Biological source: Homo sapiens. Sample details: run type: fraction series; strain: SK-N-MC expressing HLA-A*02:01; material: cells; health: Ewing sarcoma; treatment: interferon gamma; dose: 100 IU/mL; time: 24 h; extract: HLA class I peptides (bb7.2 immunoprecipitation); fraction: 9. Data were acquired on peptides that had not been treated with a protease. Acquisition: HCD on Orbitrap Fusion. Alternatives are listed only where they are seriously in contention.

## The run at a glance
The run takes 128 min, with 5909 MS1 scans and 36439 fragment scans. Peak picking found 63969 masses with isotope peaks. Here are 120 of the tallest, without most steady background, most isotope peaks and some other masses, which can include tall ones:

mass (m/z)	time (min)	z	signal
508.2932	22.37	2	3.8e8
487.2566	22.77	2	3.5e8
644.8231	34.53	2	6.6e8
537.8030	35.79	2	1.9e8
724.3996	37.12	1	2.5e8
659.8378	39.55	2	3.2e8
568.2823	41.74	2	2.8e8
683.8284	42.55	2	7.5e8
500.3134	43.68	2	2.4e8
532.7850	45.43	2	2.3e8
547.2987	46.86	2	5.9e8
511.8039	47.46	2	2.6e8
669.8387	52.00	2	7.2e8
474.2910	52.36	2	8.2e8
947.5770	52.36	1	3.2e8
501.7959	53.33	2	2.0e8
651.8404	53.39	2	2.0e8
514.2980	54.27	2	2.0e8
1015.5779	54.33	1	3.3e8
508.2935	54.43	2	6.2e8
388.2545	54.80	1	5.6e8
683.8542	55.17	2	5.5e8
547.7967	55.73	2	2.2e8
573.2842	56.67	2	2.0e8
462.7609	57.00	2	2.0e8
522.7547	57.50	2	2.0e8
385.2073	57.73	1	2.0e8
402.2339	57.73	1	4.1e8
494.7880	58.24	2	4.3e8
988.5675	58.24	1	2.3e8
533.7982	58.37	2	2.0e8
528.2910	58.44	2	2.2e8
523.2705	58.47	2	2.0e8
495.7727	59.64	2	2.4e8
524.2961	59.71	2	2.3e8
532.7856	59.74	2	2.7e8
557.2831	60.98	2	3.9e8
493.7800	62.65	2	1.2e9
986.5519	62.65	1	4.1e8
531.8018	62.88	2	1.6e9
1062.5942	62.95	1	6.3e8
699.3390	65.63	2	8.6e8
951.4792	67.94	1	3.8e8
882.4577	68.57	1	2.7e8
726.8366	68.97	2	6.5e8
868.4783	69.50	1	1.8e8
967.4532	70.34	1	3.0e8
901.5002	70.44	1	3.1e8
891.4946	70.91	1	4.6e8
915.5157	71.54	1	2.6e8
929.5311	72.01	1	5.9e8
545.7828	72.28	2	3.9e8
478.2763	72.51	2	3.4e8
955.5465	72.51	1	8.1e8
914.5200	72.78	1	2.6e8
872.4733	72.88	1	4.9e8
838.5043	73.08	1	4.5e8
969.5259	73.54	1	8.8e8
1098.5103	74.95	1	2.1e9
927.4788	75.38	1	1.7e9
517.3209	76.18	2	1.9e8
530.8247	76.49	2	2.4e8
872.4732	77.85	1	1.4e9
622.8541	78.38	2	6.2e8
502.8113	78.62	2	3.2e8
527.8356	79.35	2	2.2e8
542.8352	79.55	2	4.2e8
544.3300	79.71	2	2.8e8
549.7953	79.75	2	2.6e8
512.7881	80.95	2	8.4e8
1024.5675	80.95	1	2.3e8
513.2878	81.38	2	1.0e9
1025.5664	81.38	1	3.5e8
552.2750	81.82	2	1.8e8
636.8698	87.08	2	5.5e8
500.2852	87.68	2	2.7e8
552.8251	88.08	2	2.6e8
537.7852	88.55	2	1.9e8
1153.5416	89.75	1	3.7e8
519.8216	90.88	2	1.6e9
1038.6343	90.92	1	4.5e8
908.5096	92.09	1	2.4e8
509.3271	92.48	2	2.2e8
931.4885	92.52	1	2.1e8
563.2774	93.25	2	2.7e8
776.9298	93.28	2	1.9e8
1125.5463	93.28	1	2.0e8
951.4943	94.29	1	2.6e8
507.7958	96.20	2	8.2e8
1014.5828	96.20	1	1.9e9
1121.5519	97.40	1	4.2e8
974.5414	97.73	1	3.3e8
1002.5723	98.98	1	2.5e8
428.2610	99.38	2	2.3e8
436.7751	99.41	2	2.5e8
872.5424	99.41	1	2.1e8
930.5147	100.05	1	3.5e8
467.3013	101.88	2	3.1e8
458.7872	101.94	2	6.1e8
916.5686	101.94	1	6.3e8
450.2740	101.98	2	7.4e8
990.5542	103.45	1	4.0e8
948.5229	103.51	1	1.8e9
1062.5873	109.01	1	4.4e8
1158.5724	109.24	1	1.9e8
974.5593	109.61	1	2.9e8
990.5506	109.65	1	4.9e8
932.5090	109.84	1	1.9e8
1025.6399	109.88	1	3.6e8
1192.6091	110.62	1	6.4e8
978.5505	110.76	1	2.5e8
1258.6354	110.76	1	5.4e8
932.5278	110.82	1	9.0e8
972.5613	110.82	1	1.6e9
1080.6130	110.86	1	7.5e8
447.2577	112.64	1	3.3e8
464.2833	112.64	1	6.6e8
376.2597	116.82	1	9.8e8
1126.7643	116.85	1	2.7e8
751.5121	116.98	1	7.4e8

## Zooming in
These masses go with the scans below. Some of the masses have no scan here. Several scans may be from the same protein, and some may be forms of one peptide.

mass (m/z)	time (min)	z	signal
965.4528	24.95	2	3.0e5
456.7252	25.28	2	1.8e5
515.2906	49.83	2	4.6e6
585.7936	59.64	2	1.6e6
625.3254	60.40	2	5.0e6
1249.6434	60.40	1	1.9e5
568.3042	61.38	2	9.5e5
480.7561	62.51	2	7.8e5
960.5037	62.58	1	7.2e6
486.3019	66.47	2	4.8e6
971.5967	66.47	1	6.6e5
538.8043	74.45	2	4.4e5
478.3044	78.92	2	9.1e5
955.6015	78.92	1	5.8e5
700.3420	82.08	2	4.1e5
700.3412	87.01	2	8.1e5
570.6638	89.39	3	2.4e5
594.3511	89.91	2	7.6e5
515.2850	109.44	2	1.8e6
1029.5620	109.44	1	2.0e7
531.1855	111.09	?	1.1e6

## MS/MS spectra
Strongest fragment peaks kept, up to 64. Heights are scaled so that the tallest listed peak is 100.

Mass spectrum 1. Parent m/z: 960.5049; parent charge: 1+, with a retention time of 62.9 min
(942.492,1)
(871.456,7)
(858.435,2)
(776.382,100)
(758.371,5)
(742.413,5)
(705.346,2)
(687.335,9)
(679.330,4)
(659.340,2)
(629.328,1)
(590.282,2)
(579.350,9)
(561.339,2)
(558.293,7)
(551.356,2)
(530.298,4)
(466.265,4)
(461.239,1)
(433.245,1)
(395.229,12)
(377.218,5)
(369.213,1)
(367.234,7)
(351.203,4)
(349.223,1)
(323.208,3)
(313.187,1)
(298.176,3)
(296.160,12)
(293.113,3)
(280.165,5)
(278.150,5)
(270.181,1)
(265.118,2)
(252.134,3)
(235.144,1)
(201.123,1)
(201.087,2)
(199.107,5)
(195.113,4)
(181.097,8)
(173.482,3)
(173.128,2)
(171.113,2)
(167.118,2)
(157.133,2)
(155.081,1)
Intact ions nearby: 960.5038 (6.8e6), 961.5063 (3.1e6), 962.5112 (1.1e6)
Match: ALPPTVYEA 0.99
From: Glucose-6-phosphate 1-dehydrogenase (G6PD, P11413)
Interpreted peaks: 157.133 a(2); 167.118 internal PP-CO; 171.113 internal PT-CO; 173.128 internal TV-CO; 181.097 internal PT-H2O; 195.113 internal PP; 199.107 internal PT; 201.087 y(2)-H2O; 201.123 internal TV; 265.118 internal YE-CO; 278.150 internal PPT-H2O; 280.165 internal PTV-H2O; 293.113 internal YE; 296.160 internal PPT; 298.176 internal PTV; 395.229 internal PPTV; 461.239 internal PTVY; 551.356 a(6); 558.293 internal PPTVY; 561.339 b(6)-H2O; 579.350 b(6); 590.282 internal PTVYE; 679.330 y(6); 687.335 internal PPTVYE; 742.413 b(7); 758.371 y(7)-H2O; 776.382 y(7); 871.456 b(8); 942.492 precursor-H2O

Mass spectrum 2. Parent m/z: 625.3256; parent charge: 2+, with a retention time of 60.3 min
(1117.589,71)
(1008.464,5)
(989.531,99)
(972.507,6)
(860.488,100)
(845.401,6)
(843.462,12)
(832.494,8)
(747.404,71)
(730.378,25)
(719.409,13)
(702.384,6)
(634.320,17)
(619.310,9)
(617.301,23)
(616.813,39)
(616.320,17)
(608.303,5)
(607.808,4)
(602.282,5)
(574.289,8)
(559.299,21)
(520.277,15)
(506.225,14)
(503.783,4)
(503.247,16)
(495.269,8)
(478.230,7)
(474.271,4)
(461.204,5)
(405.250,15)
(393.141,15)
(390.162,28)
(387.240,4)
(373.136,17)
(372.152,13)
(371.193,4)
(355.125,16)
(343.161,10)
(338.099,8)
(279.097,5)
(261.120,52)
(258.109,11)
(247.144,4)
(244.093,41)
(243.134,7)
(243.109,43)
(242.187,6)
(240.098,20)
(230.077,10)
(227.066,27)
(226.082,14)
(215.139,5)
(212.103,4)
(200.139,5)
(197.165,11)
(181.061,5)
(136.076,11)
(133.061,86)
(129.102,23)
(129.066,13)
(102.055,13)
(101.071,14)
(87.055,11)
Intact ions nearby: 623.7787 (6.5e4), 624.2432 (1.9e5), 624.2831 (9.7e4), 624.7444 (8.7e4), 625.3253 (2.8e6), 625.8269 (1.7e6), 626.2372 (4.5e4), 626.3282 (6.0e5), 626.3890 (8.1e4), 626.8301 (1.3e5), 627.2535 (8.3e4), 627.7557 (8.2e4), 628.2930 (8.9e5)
Match: KLYDNLLEQN 0.99
From: 26S proteasome non-ATPase regulatory subunit 11 (PSMD11, O00231)
Interpreted peaks: 87.055 imm N; 101.071 imm Q; 102.055 imm E; 133.061 y(1); 136.076 imm Y; 215.139 internal LE-CO; 230.077 internal DN; 240.098 internal EQ-H2O; 242.187 b(2); 243.109 y(2)-H2O; 243.134 internal LE; 244.093 y(2)-NH3; 258.109 internal EQ; 261.120 y(2); 279.097 internal YD; 343.161 internal DNL; 371.193 internal LEQ; 372.152 y(3)-H2O; 373.136 y(3)-NH3; 387.240 b(3)-H2O; 390.162 y(3); 393.141 internal YDN; 405.250 b(3); 495.269 b(8)++; 503.247 y(4); 506.225 internal LYDN; 520.277 b(4); 559.299 b(9)++; 616.813 precursor-NH3++; 634.320 b(5); 719.409 a(6); 730.378 y(6); 747.404 b(6); 832.494 a(7); 843.462 b(7)-NH3; 845.401 y(7); 860.488 b(7); 972.507 b(8)-NH3; 989.531 b(8); 1008.464 y(8); 1117.589 b(9)

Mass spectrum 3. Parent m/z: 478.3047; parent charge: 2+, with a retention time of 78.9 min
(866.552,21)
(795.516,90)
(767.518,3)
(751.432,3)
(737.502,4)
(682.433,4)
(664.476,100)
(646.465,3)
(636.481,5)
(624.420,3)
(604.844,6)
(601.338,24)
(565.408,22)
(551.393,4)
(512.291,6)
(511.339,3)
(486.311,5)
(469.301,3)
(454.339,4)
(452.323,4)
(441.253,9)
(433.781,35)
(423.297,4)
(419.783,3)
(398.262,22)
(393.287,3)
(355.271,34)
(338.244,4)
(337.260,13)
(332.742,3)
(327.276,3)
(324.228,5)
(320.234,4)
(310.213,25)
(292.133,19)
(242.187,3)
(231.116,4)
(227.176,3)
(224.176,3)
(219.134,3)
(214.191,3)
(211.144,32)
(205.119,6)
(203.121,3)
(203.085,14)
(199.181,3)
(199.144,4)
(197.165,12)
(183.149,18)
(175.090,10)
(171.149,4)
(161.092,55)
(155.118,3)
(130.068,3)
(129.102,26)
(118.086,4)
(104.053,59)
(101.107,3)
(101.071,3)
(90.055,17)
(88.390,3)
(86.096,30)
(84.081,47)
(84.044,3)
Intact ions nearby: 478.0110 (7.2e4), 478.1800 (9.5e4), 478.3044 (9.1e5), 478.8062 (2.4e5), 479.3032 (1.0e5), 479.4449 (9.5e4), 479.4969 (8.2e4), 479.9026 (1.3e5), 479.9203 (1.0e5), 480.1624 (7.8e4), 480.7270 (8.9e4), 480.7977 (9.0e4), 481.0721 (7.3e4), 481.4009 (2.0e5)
Match: KLLPLVMAA 0.99
From: Cell division control protein 45 homolog (CDC45, O75419)
Interpreted peaks: 84.081 imm K-NH3; 86.096 imm L/I; 90.055 y(1); 101.107 a(1); 104.053 imm M; 161.092 y(2); 175.090 internal MA-CO; 183.149 internal LP-CO; 199.181 internal LL-CO; 203.085 internal MA; 203.121 internal VM-CO; 211.144 internal LP; 214.191 a(2); 224.176 b(2)-H2O; 227.176 internal LL; 231.116 internal VM; 242.187 b(2); 292.133 y(3); 310.213 internal PLV; 324.228 b(6)-NH3++; 327.276 a(3); 332.742 b(6)++; 337.260 b(3)-H2O; 338.244 b(3)-NH3; 355.271 b(3); 398.262 b(7)++; 423.297 internal LPLV; 433.781 b(8)++; 441.253 internal PLVM; 452.323 b(4); 469.301 precursor-H2O++; 512.291 internal PLVMA; 565.408 b(5); 601.338 y(6); 636.481 a(6); 646.465 b(6)-H2O; 664.476 b(6); 767.518 a(7); 795.516 b(7); 866.552 b(8)

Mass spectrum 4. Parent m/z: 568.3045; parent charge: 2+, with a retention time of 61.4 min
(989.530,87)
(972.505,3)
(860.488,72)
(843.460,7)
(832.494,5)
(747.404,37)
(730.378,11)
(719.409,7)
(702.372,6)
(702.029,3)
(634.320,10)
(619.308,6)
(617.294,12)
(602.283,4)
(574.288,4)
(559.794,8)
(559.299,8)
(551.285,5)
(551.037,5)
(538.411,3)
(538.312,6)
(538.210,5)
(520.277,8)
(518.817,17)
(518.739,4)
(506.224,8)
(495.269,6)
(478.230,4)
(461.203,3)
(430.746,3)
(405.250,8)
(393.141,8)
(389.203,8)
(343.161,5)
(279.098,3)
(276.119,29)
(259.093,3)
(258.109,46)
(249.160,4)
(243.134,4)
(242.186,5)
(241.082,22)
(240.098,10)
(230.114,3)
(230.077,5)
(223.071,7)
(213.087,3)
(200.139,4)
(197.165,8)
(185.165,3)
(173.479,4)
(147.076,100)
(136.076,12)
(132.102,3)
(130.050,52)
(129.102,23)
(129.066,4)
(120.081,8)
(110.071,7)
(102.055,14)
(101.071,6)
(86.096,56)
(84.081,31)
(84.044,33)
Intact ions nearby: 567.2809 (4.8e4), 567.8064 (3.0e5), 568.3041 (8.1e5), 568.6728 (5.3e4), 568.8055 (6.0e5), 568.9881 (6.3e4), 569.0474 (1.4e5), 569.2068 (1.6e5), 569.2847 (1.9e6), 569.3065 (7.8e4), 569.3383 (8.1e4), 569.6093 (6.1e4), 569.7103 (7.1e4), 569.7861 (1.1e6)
Compared with scan 2, the neutral mass is about 114.04 Da lighter. Shared peaks include that scan's b(2), b(3), b(4), b(5), b(6), b(7), b(8) and b(8)++. Moved by the same mass: scan 2's y(2) to 147.076 (y(1) here), y(3) to 276.119 (y(2) here), y(4) to 389.203 (y(3) here).
Match: KLYDNLLEQ 0.99
From: 26S proteasome non-ATPase regulatory subunit 11 (PSMD11, O00231)
Interpreted peaks: 84.044 imm E-H2O; 84.081 imm K-NH3; 86.096 imm L/I; 101.071 imm Q; 102.055 imm E; 129.066 y(1)-H2O; 130.050 y(1)-NH3; 136.076 imm Y; 147.076 y(1); 230.077 internal DN; 242.186 b(2); 243.134 internal LE; 258.109 y(2)-H2O; 259.093 y(2)-NH3; 276.119 y(2); 279.098 internal YD; 343.161 internal DNL; 389.203 y(3); 393.141 internal YDN; 405.250 b(3); 430.746 b(7)++; 495.269 b(8)++; 506.224 internal LYDN; 520.277 b(4); 559.299 precursor-H2O++; 559.794 precursor-NH3++; 617.294 b(5)-NH3; 634.320 b(5); 719.409 a(6); 730.378 b(6)-NH3; 747.404 b(6); 832.494 a(7); 843.460 b(7)-NH3; 860.488 b(7); 972.505 b(8)-NH3; 989.530 b(8)

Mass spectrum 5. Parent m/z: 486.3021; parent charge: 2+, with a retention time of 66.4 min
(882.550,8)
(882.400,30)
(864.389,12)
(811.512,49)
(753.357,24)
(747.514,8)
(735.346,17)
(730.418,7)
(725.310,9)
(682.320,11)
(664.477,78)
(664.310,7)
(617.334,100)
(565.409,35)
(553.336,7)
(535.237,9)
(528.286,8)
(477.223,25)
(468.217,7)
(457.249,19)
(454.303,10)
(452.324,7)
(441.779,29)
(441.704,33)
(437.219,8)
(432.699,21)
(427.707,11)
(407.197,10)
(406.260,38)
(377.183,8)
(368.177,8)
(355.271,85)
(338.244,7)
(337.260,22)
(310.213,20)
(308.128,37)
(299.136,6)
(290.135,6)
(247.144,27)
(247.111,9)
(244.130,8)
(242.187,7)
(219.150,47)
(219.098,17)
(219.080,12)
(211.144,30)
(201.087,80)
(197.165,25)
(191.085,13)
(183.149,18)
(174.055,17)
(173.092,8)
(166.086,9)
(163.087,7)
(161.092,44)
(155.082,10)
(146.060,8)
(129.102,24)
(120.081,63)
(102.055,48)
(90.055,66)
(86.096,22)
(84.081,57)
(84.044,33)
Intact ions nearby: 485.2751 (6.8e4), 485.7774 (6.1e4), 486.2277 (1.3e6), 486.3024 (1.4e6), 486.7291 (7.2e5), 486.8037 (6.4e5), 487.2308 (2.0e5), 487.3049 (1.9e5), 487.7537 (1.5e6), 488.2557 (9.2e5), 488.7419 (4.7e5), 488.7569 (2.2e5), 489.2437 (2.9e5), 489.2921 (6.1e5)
Relative to scan 3, this peptide measures about 15.99 Da heavier. Recurring here: scan 3's b(2), b(3), b(4), b(5), b(6), y(1) and y(2). Moved by the same mass, divided by the ion's charge: that scan's b(7) to 811.512, b(7)++ to 406.260, b(8) to 882.550, b(8)++ to 441.779, y(3) to 308.128.
Match: KLLPLVM[+15.9949]AA 0.99
From: Cell division control protein 45 homolog (CDC45, O75419)
Interpreted peaks: 84.081 imm K-NH3; 86.096 imm L/I; 90.055 y(1); 161.092 y(2); 183.149 internal LP-CO; 191.085 internal M[+15.9949]A-CO; 211.144 internal LP; 219.080 internal M[+15.9949]A; 242.187 b(2); 244.130 y(3)-CH4SO; 247.111 internal VM[+15.9949]; 308.128 y(3); 310.213 internal PLV; 337.260 b(3)-H2O; 338.244 b(3)-NH3; 355.271 b(3); 406.260 b(7)++; 407.197 y(4); 441.779 b(8)++; 452.324 b(4); 454.303 precursor-CH4SO++; 457.249 internal PLVM[+15.9949]; 528.286 internal PLVM[+15.9949]A; 553.336 y(6)-CH4SO; 565.409 b(5); 617.334 y(6); 664.477 b(6); 730.418 y(7); 747.514 b(7)-CH4SO; 811.512 b(7); 882.550 b(8)

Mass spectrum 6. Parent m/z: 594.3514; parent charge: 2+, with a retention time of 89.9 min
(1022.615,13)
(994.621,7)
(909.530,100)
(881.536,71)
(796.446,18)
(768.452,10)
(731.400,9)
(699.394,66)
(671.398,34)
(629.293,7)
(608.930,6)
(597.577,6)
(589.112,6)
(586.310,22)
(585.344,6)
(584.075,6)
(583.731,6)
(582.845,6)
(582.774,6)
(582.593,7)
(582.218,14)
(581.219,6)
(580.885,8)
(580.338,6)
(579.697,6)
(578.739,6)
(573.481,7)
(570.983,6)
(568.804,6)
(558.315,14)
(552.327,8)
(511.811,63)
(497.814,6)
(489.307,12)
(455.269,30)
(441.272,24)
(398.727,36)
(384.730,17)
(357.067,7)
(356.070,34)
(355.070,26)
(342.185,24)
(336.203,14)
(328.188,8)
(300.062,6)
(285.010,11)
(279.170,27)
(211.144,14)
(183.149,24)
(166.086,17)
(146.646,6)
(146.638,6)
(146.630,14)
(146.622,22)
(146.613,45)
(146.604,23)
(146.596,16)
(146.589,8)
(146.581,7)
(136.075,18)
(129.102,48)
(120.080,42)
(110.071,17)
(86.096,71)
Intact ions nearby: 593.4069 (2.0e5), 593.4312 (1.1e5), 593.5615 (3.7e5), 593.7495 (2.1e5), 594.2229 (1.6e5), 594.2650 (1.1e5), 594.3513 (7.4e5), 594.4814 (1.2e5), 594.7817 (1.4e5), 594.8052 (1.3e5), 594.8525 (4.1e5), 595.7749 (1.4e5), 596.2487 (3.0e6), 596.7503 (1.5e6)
Match: LPRQGFPIIF 0.90
From: Helicase MOV-10 (MOV10, Q9HCE1)
Interpreted peaks: 86.096 imm L/I; 120.080 imm F; 166.086 y(1); 183.149 a(2); 211.144 b(2); 279.170 y(2); 398.727 b(7)++; 455.269 b(8)++; 489.307 y(4); 511.811 b(9)++; 552.327 b(5); 585.344 precursor-H2O++; 586.310 internal PRQGF; 671.398 a(6); 699.394 b(6); 768.452 a(7); 796.446 b(7); 881.536 a(8); 909.530 b(8); 994.621 a(9); 1022.615 b(9)

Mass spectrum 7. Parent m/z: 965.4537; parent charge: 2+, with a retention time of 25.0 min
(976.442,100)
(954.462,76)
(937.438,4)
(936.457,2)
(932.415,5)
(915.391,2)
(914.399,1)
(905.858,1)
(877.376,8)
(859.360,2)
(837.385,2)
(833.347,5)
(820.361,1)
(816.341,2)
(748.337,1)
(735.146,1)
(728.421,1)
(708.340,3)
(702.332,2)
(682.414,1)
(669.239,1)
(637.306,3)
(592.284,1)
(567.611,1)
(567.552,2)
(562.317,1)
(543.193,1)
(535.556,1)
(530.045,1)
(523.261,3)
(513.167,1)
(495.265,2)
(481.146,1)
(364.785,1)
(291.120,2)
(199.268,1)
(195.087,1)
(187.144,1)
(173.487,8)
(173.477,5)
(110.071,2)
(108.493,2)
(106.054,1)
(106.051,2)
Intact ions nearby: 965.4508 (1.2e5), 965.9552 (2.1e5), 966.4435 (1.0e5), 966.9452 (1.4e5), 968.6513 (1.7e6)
Match: no reliable match

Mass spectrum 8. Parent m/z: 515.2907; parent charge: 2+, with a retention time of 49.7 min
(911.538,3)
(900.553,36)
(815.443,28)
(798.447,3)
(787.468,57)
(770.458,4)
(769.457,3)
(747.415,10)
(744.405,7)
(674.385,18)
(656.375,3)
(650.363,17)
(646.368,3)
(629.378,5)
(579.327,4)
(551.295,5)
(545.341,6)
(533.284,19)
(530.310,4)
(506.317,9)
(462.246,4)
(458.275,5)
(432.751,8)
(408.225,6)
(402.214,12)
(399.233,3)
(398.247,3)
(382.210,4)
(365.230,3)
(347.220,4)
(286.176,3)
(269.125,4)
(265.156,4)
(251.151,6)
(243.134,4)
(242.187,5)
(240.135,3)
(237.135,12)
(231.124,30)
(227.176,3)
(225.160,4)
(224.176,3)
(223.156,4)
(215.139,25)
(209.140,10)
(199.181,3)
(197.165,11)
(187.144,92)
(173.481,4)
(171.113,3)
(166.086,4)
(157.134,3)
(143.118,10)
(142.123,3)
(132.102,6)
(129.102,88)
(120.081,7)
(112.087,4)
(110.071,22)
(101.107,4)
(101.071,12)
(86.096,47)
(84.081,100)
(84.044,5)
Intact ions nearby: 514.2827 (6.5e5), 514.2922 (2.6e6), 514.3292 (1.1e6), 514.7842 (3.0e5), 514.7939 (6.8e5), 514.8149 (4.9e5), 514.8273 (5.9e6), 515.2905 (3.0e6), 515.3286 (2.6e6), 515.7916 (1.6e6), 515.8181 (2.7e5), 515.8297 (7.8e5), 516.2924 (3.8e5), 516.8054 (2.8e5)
Match: TLADVKHVF 0.99
From: E3 ubiquitin-protein ligase RNF213 (RNF213, Q63HN8)
Interpreted peaks: 84.081 imm K-NH3; 86.096 imm L/I; 101.107 imm K; 110.071 imm H; 120.081 imm F; 166.086 y(1); 187.144 a(2); 215.139 b(2); 265.156 y(2); 286.176 b(3); 365.230 internal VKH; 402.214 y(3); 408.225 y(7)++; 432.751 b(8)++; 530.310 y(4); 629.378 y(5); 744.405 y(6); 747.415 b(7)-H2O; 815.443 y(7)

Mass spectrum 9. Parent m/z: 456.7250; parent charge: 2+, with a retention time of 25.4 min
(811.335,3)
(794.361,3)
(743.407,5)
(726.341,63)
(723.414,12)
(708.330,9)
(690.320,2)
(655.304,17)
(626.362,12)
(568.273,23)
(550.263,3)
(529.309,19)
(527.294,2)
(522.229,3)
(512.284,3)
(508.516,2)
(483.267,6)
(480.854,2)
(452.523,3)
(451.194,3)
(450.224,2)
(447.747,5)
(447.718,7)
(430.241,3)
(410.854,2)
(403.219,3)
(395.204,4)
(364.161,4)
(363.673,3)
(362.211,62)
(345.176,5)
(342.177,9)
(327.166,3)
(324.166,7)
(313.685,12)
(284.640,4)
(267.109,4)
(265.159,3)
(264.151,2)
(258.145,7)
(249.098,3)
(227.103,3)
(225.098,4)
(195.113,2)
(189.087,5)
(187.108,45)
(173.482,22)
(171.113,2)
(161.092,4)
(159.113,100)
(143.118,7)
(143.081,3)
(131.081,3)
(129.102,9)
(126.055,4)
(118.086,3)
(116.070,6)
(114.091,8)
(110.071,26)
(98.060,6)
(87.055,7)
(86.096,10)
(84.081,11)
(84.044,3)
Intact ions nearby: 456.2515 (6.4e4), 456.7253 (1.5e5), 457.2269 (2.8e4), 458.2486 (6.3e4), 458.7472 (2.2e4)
Match: SVASPEHSV 0.99
From: Nuclear factor erythroid 2-related factor 2 (NFE2L2, Q16236)
Interpreted peaks: 84.044 imm E-H2O; 110.071 imm H; 118.086 y(1); 143.118 internal VA-CO; 159.113 a(2); 171.113 internal VA; 187.108 b(2); 225.098 internal HS; 227.103 internal PE; 249.098 internal EH-H2O; 258.145 b(3); 267.109 internal EH; 284.640 y(5)++; 324.166 y(3)-H2O; 327.166 b(4)-H2O; 342.177 y(3); 345.176 b(4); 363.673 y(7)++; 364.161 internal PEH; 447.718 precursor-H2O++; 451.194 internal SPEH; 550.263 y(5)-H2O; 568.273 y(5); 655.304 y(6); 690.320 b(7)-H2O; 708.330 b(7); 726.341 y(7)

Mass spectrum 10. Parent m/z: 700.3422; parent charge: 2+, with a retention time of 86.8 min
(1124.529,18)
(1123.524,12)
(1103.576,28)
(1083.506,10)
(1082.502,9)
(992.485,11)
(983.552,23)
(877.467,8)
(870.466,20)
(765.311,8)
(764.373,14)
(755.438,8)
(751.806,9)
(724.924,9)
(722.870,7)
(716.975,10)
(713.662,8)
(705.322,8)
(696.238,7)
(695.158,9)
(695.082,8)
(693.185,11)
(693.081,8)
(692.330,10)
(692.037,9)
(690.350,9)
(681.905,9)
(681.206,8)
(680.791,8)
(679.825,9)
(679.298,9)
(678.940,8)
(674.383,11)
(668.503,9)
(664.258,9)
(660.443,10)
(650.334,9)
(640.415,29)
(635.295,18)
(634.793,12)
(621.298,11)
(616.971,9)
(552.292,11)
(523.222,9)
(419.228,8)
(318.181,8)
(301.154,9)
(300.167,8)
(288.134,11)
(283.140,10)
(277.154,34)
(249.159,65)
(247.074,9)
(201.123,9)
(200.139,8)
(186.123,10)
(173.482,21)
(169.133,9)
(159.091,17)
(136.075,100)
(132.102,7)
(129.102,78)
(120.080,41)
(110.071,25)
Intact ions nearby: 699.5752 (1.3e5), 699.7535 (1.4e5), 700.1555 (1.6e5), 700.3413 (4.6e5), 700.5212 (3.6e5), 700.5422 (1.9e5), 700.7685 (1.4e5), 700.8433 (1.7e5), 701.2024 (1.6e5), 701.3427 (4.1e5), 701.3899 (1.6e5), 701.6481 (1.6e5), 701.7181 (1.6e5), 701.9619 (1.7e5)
Match: YLMDINGKM[+15.9949]WL 0.99
From: E3 ubiquitin-protein ligase RNF213 (RNF213, Q63HN8)
Interpreted peaks: 132.102 y(1); 136.075 imm Y; 159.091 imm W; 249.159 a(2); 277.154 b(2); 300.167 internal NGK; 318.181 y(2); 523.222 b(4); 634.793 b(10)++; 635.295 b(10)++ isotope; 650.334 y(5); 764.373 y(6); 877.467 y(7); 992.485 y(8); 1082.502 b(9); 1083.506 b(9) isotope; 1123.524 y(9)

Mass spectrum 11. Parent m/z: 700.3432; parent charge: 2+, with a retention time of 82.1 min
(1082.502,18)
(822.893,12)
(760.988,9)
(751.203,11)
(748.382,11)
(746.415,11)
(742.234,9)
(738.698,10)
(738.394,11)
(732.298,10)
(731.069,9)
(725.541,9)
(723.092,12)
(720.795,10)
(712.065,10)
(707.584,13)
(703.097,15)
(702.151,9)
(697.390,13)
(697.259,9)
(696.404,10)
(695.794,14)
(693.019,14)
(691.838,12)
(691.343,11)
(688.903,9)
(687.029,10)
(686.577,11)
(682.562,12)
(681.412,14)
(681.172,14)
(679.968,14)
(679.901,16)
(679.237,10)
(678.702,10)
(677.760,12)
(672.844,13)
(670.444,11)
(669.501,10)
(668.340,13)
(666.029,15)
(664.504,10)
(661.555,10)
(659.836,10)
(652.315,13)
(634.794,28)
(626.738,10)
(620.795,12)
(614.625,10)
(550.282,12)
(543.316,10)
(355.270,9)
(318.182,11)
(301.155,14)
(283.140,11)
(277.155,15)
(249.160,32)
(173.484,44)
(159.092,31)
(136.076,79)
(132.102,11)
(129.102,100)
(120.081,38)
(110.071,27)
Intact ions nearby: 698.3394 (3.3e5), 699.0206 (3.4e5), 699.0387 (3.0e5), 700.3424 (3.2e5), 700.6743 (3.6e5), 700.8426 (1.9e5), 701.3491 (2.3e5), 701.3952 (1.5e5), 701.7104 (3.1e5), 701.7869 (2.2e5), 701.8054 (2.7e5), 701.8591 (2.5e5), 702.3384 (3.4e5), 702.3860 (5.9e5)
Same precursor as scan 10, but 5 min earlier. A modification may sit on another residue here, which would move the fragments between the two sites. Recurring here: scan 10's b(2), b(9), b(10)++, y(1) and y(2).
Match: YLM[+15.9949]DINGKMWL 0.85 / none of these 0.15
From: E3 ubiquitin-protein ligase RNF213 (RNF213, Q63HN8)
Interpreted peaks: 132.102 y(1); 136.076 imm Y; 159.092 imm W; 249.160 a(2); 277.155 b(2); 318.182 y(2); 634.794 b(10)++; 668.340 precursor-CH4SO++; 691.343 precursor-H2O++; 748.382 y(6); 1082.502 b(9)

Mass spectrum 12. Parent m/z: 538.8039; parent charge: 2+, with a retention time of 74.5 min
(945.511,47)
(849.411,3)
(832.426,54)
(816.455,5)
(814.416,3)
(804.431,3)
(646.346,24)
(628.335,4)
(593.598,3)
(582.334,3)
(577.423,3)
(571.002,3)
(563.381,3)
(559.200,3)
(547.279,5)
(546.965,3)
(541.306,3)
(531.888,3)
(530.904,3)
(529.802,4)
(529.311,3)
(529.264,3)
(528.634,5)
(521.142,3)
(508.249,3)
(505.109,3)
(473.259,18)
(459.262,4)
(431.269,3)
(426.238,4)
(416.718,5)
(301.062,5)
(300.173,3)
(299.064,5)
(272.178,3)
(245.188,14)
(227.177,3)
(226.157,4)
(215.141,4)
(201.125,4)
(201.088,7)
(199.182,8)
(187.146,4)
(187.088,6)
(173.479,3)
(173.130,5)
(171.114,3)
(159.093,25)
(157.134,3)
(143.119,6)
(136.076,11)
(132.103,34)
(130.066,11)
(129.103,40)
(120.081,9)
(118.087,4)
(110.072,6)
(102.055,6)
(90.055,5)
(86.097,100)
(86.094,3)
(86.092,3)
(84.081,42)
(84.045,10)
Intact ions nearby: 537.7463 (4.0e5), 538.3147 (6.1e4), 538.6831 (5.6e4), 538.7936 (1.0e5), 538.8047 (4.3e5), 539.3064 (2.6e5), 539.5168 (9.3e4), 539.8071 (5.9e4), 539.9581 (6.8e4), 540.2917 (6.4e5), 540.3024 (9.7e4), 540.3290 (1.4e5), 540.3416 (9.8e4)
Match: KTTSEVWLI 0.85 / none of these 0.15
From: Prolyl endopeptidase-like (PREPL, Q4J6C6)
Interpreted peaks: 84.045 imm E-H2O; 84.081 imm K-NH3; 86.097 imm L/I; 102.055 imm E; 132.103 y(1); 159.093 imm W; 227.177 y(2)-H2O; 245.188 y(2); 272.178 internal WL-CO; 300.173 internal WL; 416.718 b(7)++; 431.269 y(3); 473.259 b(8)++; 529.264 b(5)-H2O; 529.802 precursor-H2O++; 547.279 b(5); 628.335 b(6)-H2O; 646.346 b(6); 804.431 a(7); 814.416 b(7)-H2O; 832.426 b(7); 945.511 b(8)

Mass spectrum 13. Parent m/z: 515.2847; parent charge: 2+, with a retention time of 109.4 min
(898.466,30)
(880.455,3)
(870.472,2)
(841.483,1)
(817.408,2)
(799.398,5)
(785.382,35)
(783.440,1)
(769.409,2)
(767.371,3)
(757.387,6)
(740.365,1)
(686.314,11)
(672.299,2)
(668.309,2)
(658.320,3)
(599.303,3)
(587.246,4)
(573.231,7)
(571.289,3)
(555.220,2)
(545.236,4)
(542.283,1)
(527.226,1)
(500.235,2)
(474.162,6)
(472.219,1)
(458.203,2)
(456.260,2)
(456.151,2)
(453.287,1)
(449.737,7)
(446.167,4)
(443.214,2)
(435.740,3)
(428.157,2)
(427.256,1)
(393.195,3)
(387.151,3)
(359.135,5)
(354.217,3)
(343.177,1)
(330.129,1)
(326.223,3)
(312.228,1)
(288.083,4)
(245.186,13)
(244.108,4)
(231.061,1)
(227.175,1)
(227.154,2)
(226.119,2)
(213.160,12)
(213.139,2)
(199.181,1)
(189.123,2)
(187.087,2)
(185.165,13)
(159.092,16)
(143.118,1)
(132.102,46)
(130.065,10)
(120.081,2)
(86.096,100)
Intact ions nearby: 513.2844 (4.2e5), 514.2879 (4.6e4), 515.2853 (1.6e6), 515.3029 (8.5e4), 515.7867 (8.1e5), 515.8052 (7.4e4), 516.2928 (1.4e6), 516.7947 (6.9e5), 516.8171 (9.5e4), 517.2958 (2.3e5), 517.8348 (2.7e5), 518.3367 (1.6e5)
Match: VLVDDGWIL 0.99
From: Prolyl endopeptidase-like (PREPL, Q4J6C6)
Interpreted peaks: 86.096 imm L/I; 132.102 y(1); 159.092 imm W; 185.165 a(2); 213.160 b(2); 227.175 y(2)-H2O; 231.061 internal DD; 244.108 internal GW; 245.186 y(2); 288.083 internal DDG; 312.228 b(3); 330.129 internal VDD; 359.135 internal DGW; 387.151 internal VDDG; 427.256 b(4); 443.214 internal LVDD; 472.219 internal DGWI; 474.162 internal DDGW; 542.283 b(5); 599.303 b(6); 757.387 a(7); 767.371 b(7)-H2O; 785.382 b(7); 799.398 y(7)-H2O; 817.408 y(7); 870.472 a(8); 880.455 b(8)-H2O; 898.466 b(8)

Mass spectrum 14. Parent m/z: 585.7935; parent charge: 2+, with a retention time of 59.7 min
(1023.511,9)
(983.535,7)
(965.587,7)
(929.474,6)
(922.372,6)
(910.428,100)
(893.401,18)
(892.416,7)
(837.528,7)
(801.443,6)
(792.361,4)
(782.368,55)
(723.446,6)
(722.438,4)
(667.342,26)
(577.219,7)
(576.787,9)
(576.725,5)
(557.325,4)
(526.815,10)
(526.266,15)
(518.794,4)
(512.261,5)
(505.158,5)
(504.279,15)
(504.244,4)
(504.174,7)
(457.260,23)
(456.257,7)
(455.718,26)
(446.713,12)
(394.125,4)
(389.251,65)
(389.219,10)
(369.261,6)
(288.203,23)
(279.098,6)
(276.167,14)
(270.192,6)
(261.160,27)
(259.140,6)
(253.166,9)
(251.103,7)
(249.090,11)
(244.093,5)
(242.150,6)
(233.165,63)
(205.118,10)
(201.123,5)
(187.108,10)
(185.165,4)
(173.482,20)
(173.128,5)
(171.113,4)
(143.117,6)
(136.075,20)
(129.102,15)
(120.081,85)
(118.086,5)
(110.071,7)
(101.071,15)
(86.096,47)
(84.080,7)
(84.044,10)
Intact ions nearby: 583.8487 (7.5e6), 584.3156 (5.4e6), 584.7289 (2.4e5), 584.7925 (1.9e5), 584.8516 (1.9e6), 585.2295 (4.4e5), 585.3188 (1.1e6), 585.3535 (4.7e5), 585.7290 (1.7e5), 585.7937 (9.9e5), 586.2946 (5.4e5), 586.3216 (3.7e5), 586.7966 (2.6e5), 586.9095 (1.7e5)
Match: FLQDYDIRT 0.99
From: Calmodulin-regulated spectrin-associated protein 2 (CAMSAP2, Q08AD1)
Interpreted peaks: 84.044 imm Q-NH3; 86.096 imm L/I; 101.071 imm Q; 120.081 imm F; 136.075 imm Y; 233.165 a(2); 242.150 internal LQ; 244.093 internal QD; 251.103 internal DY-CO; 259.140 y(2)-NH3; 261.160 b(2); 270.192 internal IR; 276.167 y(2); 279.098 internal DY; 389.219 b(3); 389.251 y(3); 394.125 internal DYD; 446.713 y(7)-H2O++; 455.718 y(7)++; 504.244 b(4); 504.279 y(4); 512.261 y(8)++; 526.266 b(8)++; 576.787 precursor-H2O++; 667.342 y(5); 782.368 y(6); 892.416 y(7)-H2O; 893.401 y(7)-NH3; 910.428 y(7); 1023.511 y(8)

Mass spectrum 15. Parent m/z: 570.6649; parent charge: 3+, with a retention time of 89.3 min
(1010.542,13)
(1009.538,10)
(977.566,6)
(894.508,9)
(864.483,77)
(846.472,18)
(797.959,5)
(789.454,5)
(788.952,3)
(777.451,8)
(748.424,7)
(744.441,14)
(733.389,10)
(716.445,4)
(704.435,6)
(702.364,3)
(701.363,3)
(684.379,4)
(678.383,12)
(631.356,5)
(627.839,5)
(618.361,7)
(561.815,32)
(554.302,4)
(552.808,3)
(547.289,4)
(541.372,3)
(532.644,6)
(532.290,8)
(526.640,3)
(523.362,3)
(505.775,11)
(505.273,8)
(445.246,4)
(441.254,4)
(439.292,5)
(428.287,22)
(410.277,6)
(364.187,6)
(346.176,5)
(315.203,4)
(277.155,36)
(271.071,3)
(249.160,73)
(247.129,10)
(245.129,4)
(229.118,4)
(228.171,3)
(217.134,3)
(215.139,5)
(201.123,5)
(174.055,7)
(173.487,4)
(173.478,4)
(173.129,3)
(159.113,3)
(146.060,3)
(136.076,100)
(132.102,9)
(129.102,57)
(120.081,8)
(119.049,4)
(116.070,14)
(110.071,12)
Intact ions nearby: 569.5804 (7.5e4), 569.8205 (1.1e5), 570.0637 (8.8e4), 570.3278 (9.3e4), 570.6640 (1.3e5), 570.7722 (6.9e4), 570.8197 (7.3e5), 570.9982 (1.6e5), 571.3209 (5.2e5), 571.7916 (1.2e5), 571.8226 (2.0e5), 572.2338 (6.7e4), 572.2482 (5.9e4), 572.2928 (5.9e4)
Match: no confident match

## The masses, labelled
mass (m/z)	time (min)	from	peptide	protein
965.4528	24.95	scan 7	unlabelled	-
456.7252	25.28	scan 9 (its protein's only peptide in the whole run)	SVASPEHSV	NFE2L2 (rests on one peptide)
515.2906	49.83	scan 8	TLADVKHVF	RNF213
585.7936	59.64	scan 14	FLQDYDIRT	CAMSAP2
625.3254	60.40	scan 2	KLYDNLLEQN	PSMD11
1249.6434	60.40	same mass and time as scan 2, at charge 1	KLYDNLLEQN	PSMD11
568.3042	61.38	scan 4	KLYDNLLEQ	PSMD11
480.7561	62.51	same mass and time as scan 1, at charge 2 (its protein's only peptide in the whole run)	ALPPTVYEA	G6PD (rests on one peptide)
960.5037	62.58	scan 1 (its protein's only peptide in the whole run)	ALPPTVYEA	G6PD (rests on one peptide)
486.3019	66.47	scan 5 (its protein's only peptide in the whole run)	KLLPLVM[+15.9949]AA	CDC45 (rests on one peptide)
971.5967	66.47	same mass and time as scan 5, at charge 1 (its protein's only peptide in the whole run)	KLLPLVM[+15.9949]AA	CDC45 (rests on one peptide)
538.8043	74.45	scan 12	KTTSEVWLI	PREPL
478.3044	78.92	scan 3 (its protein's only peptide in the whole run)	KLLPLVMAA	CDC45 (rests on one peptide)
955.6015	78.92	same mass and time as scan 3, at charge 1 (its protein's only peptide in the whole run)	KLLPLVMAA	CDC45 (rests on one peptide)
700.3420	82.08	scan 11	YLM[+15.9949]DINGKMWL	RNF213
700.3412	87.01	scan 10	YLMDINGKM[+15.9949]WL	RNF213
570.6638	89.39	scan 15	unlabelled	-
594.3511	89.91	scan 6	LPRQGFPIIF	MOV10
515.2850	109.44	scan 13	VLVDDGWIL	PREPL
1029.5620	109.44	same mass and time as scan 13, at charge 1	VLVDDGWIL	PREPL
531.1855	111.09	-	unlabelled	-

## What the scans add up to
- Scans 2 and 4: 2 peptides of 26S proteasome non-ATPase regulatory subunit 11 (PSMD11, O00231). These scans cover residues 325-334 of its 422 residues.
- Scans 8, 10 and 11: 2 peptides of E3 ubiquitin-protein ligase RNF213 (RNF213, Q63HN8). These scans cover residues 1053-1061 and 2078-2088 of its 5207 residues.
- Scans 12 and 13: 2 peptides of Prolyl endopeptidase-like (PREPL, Q4J6C6). These scans cover residues 272-280 and 496-504 of its 727 residues.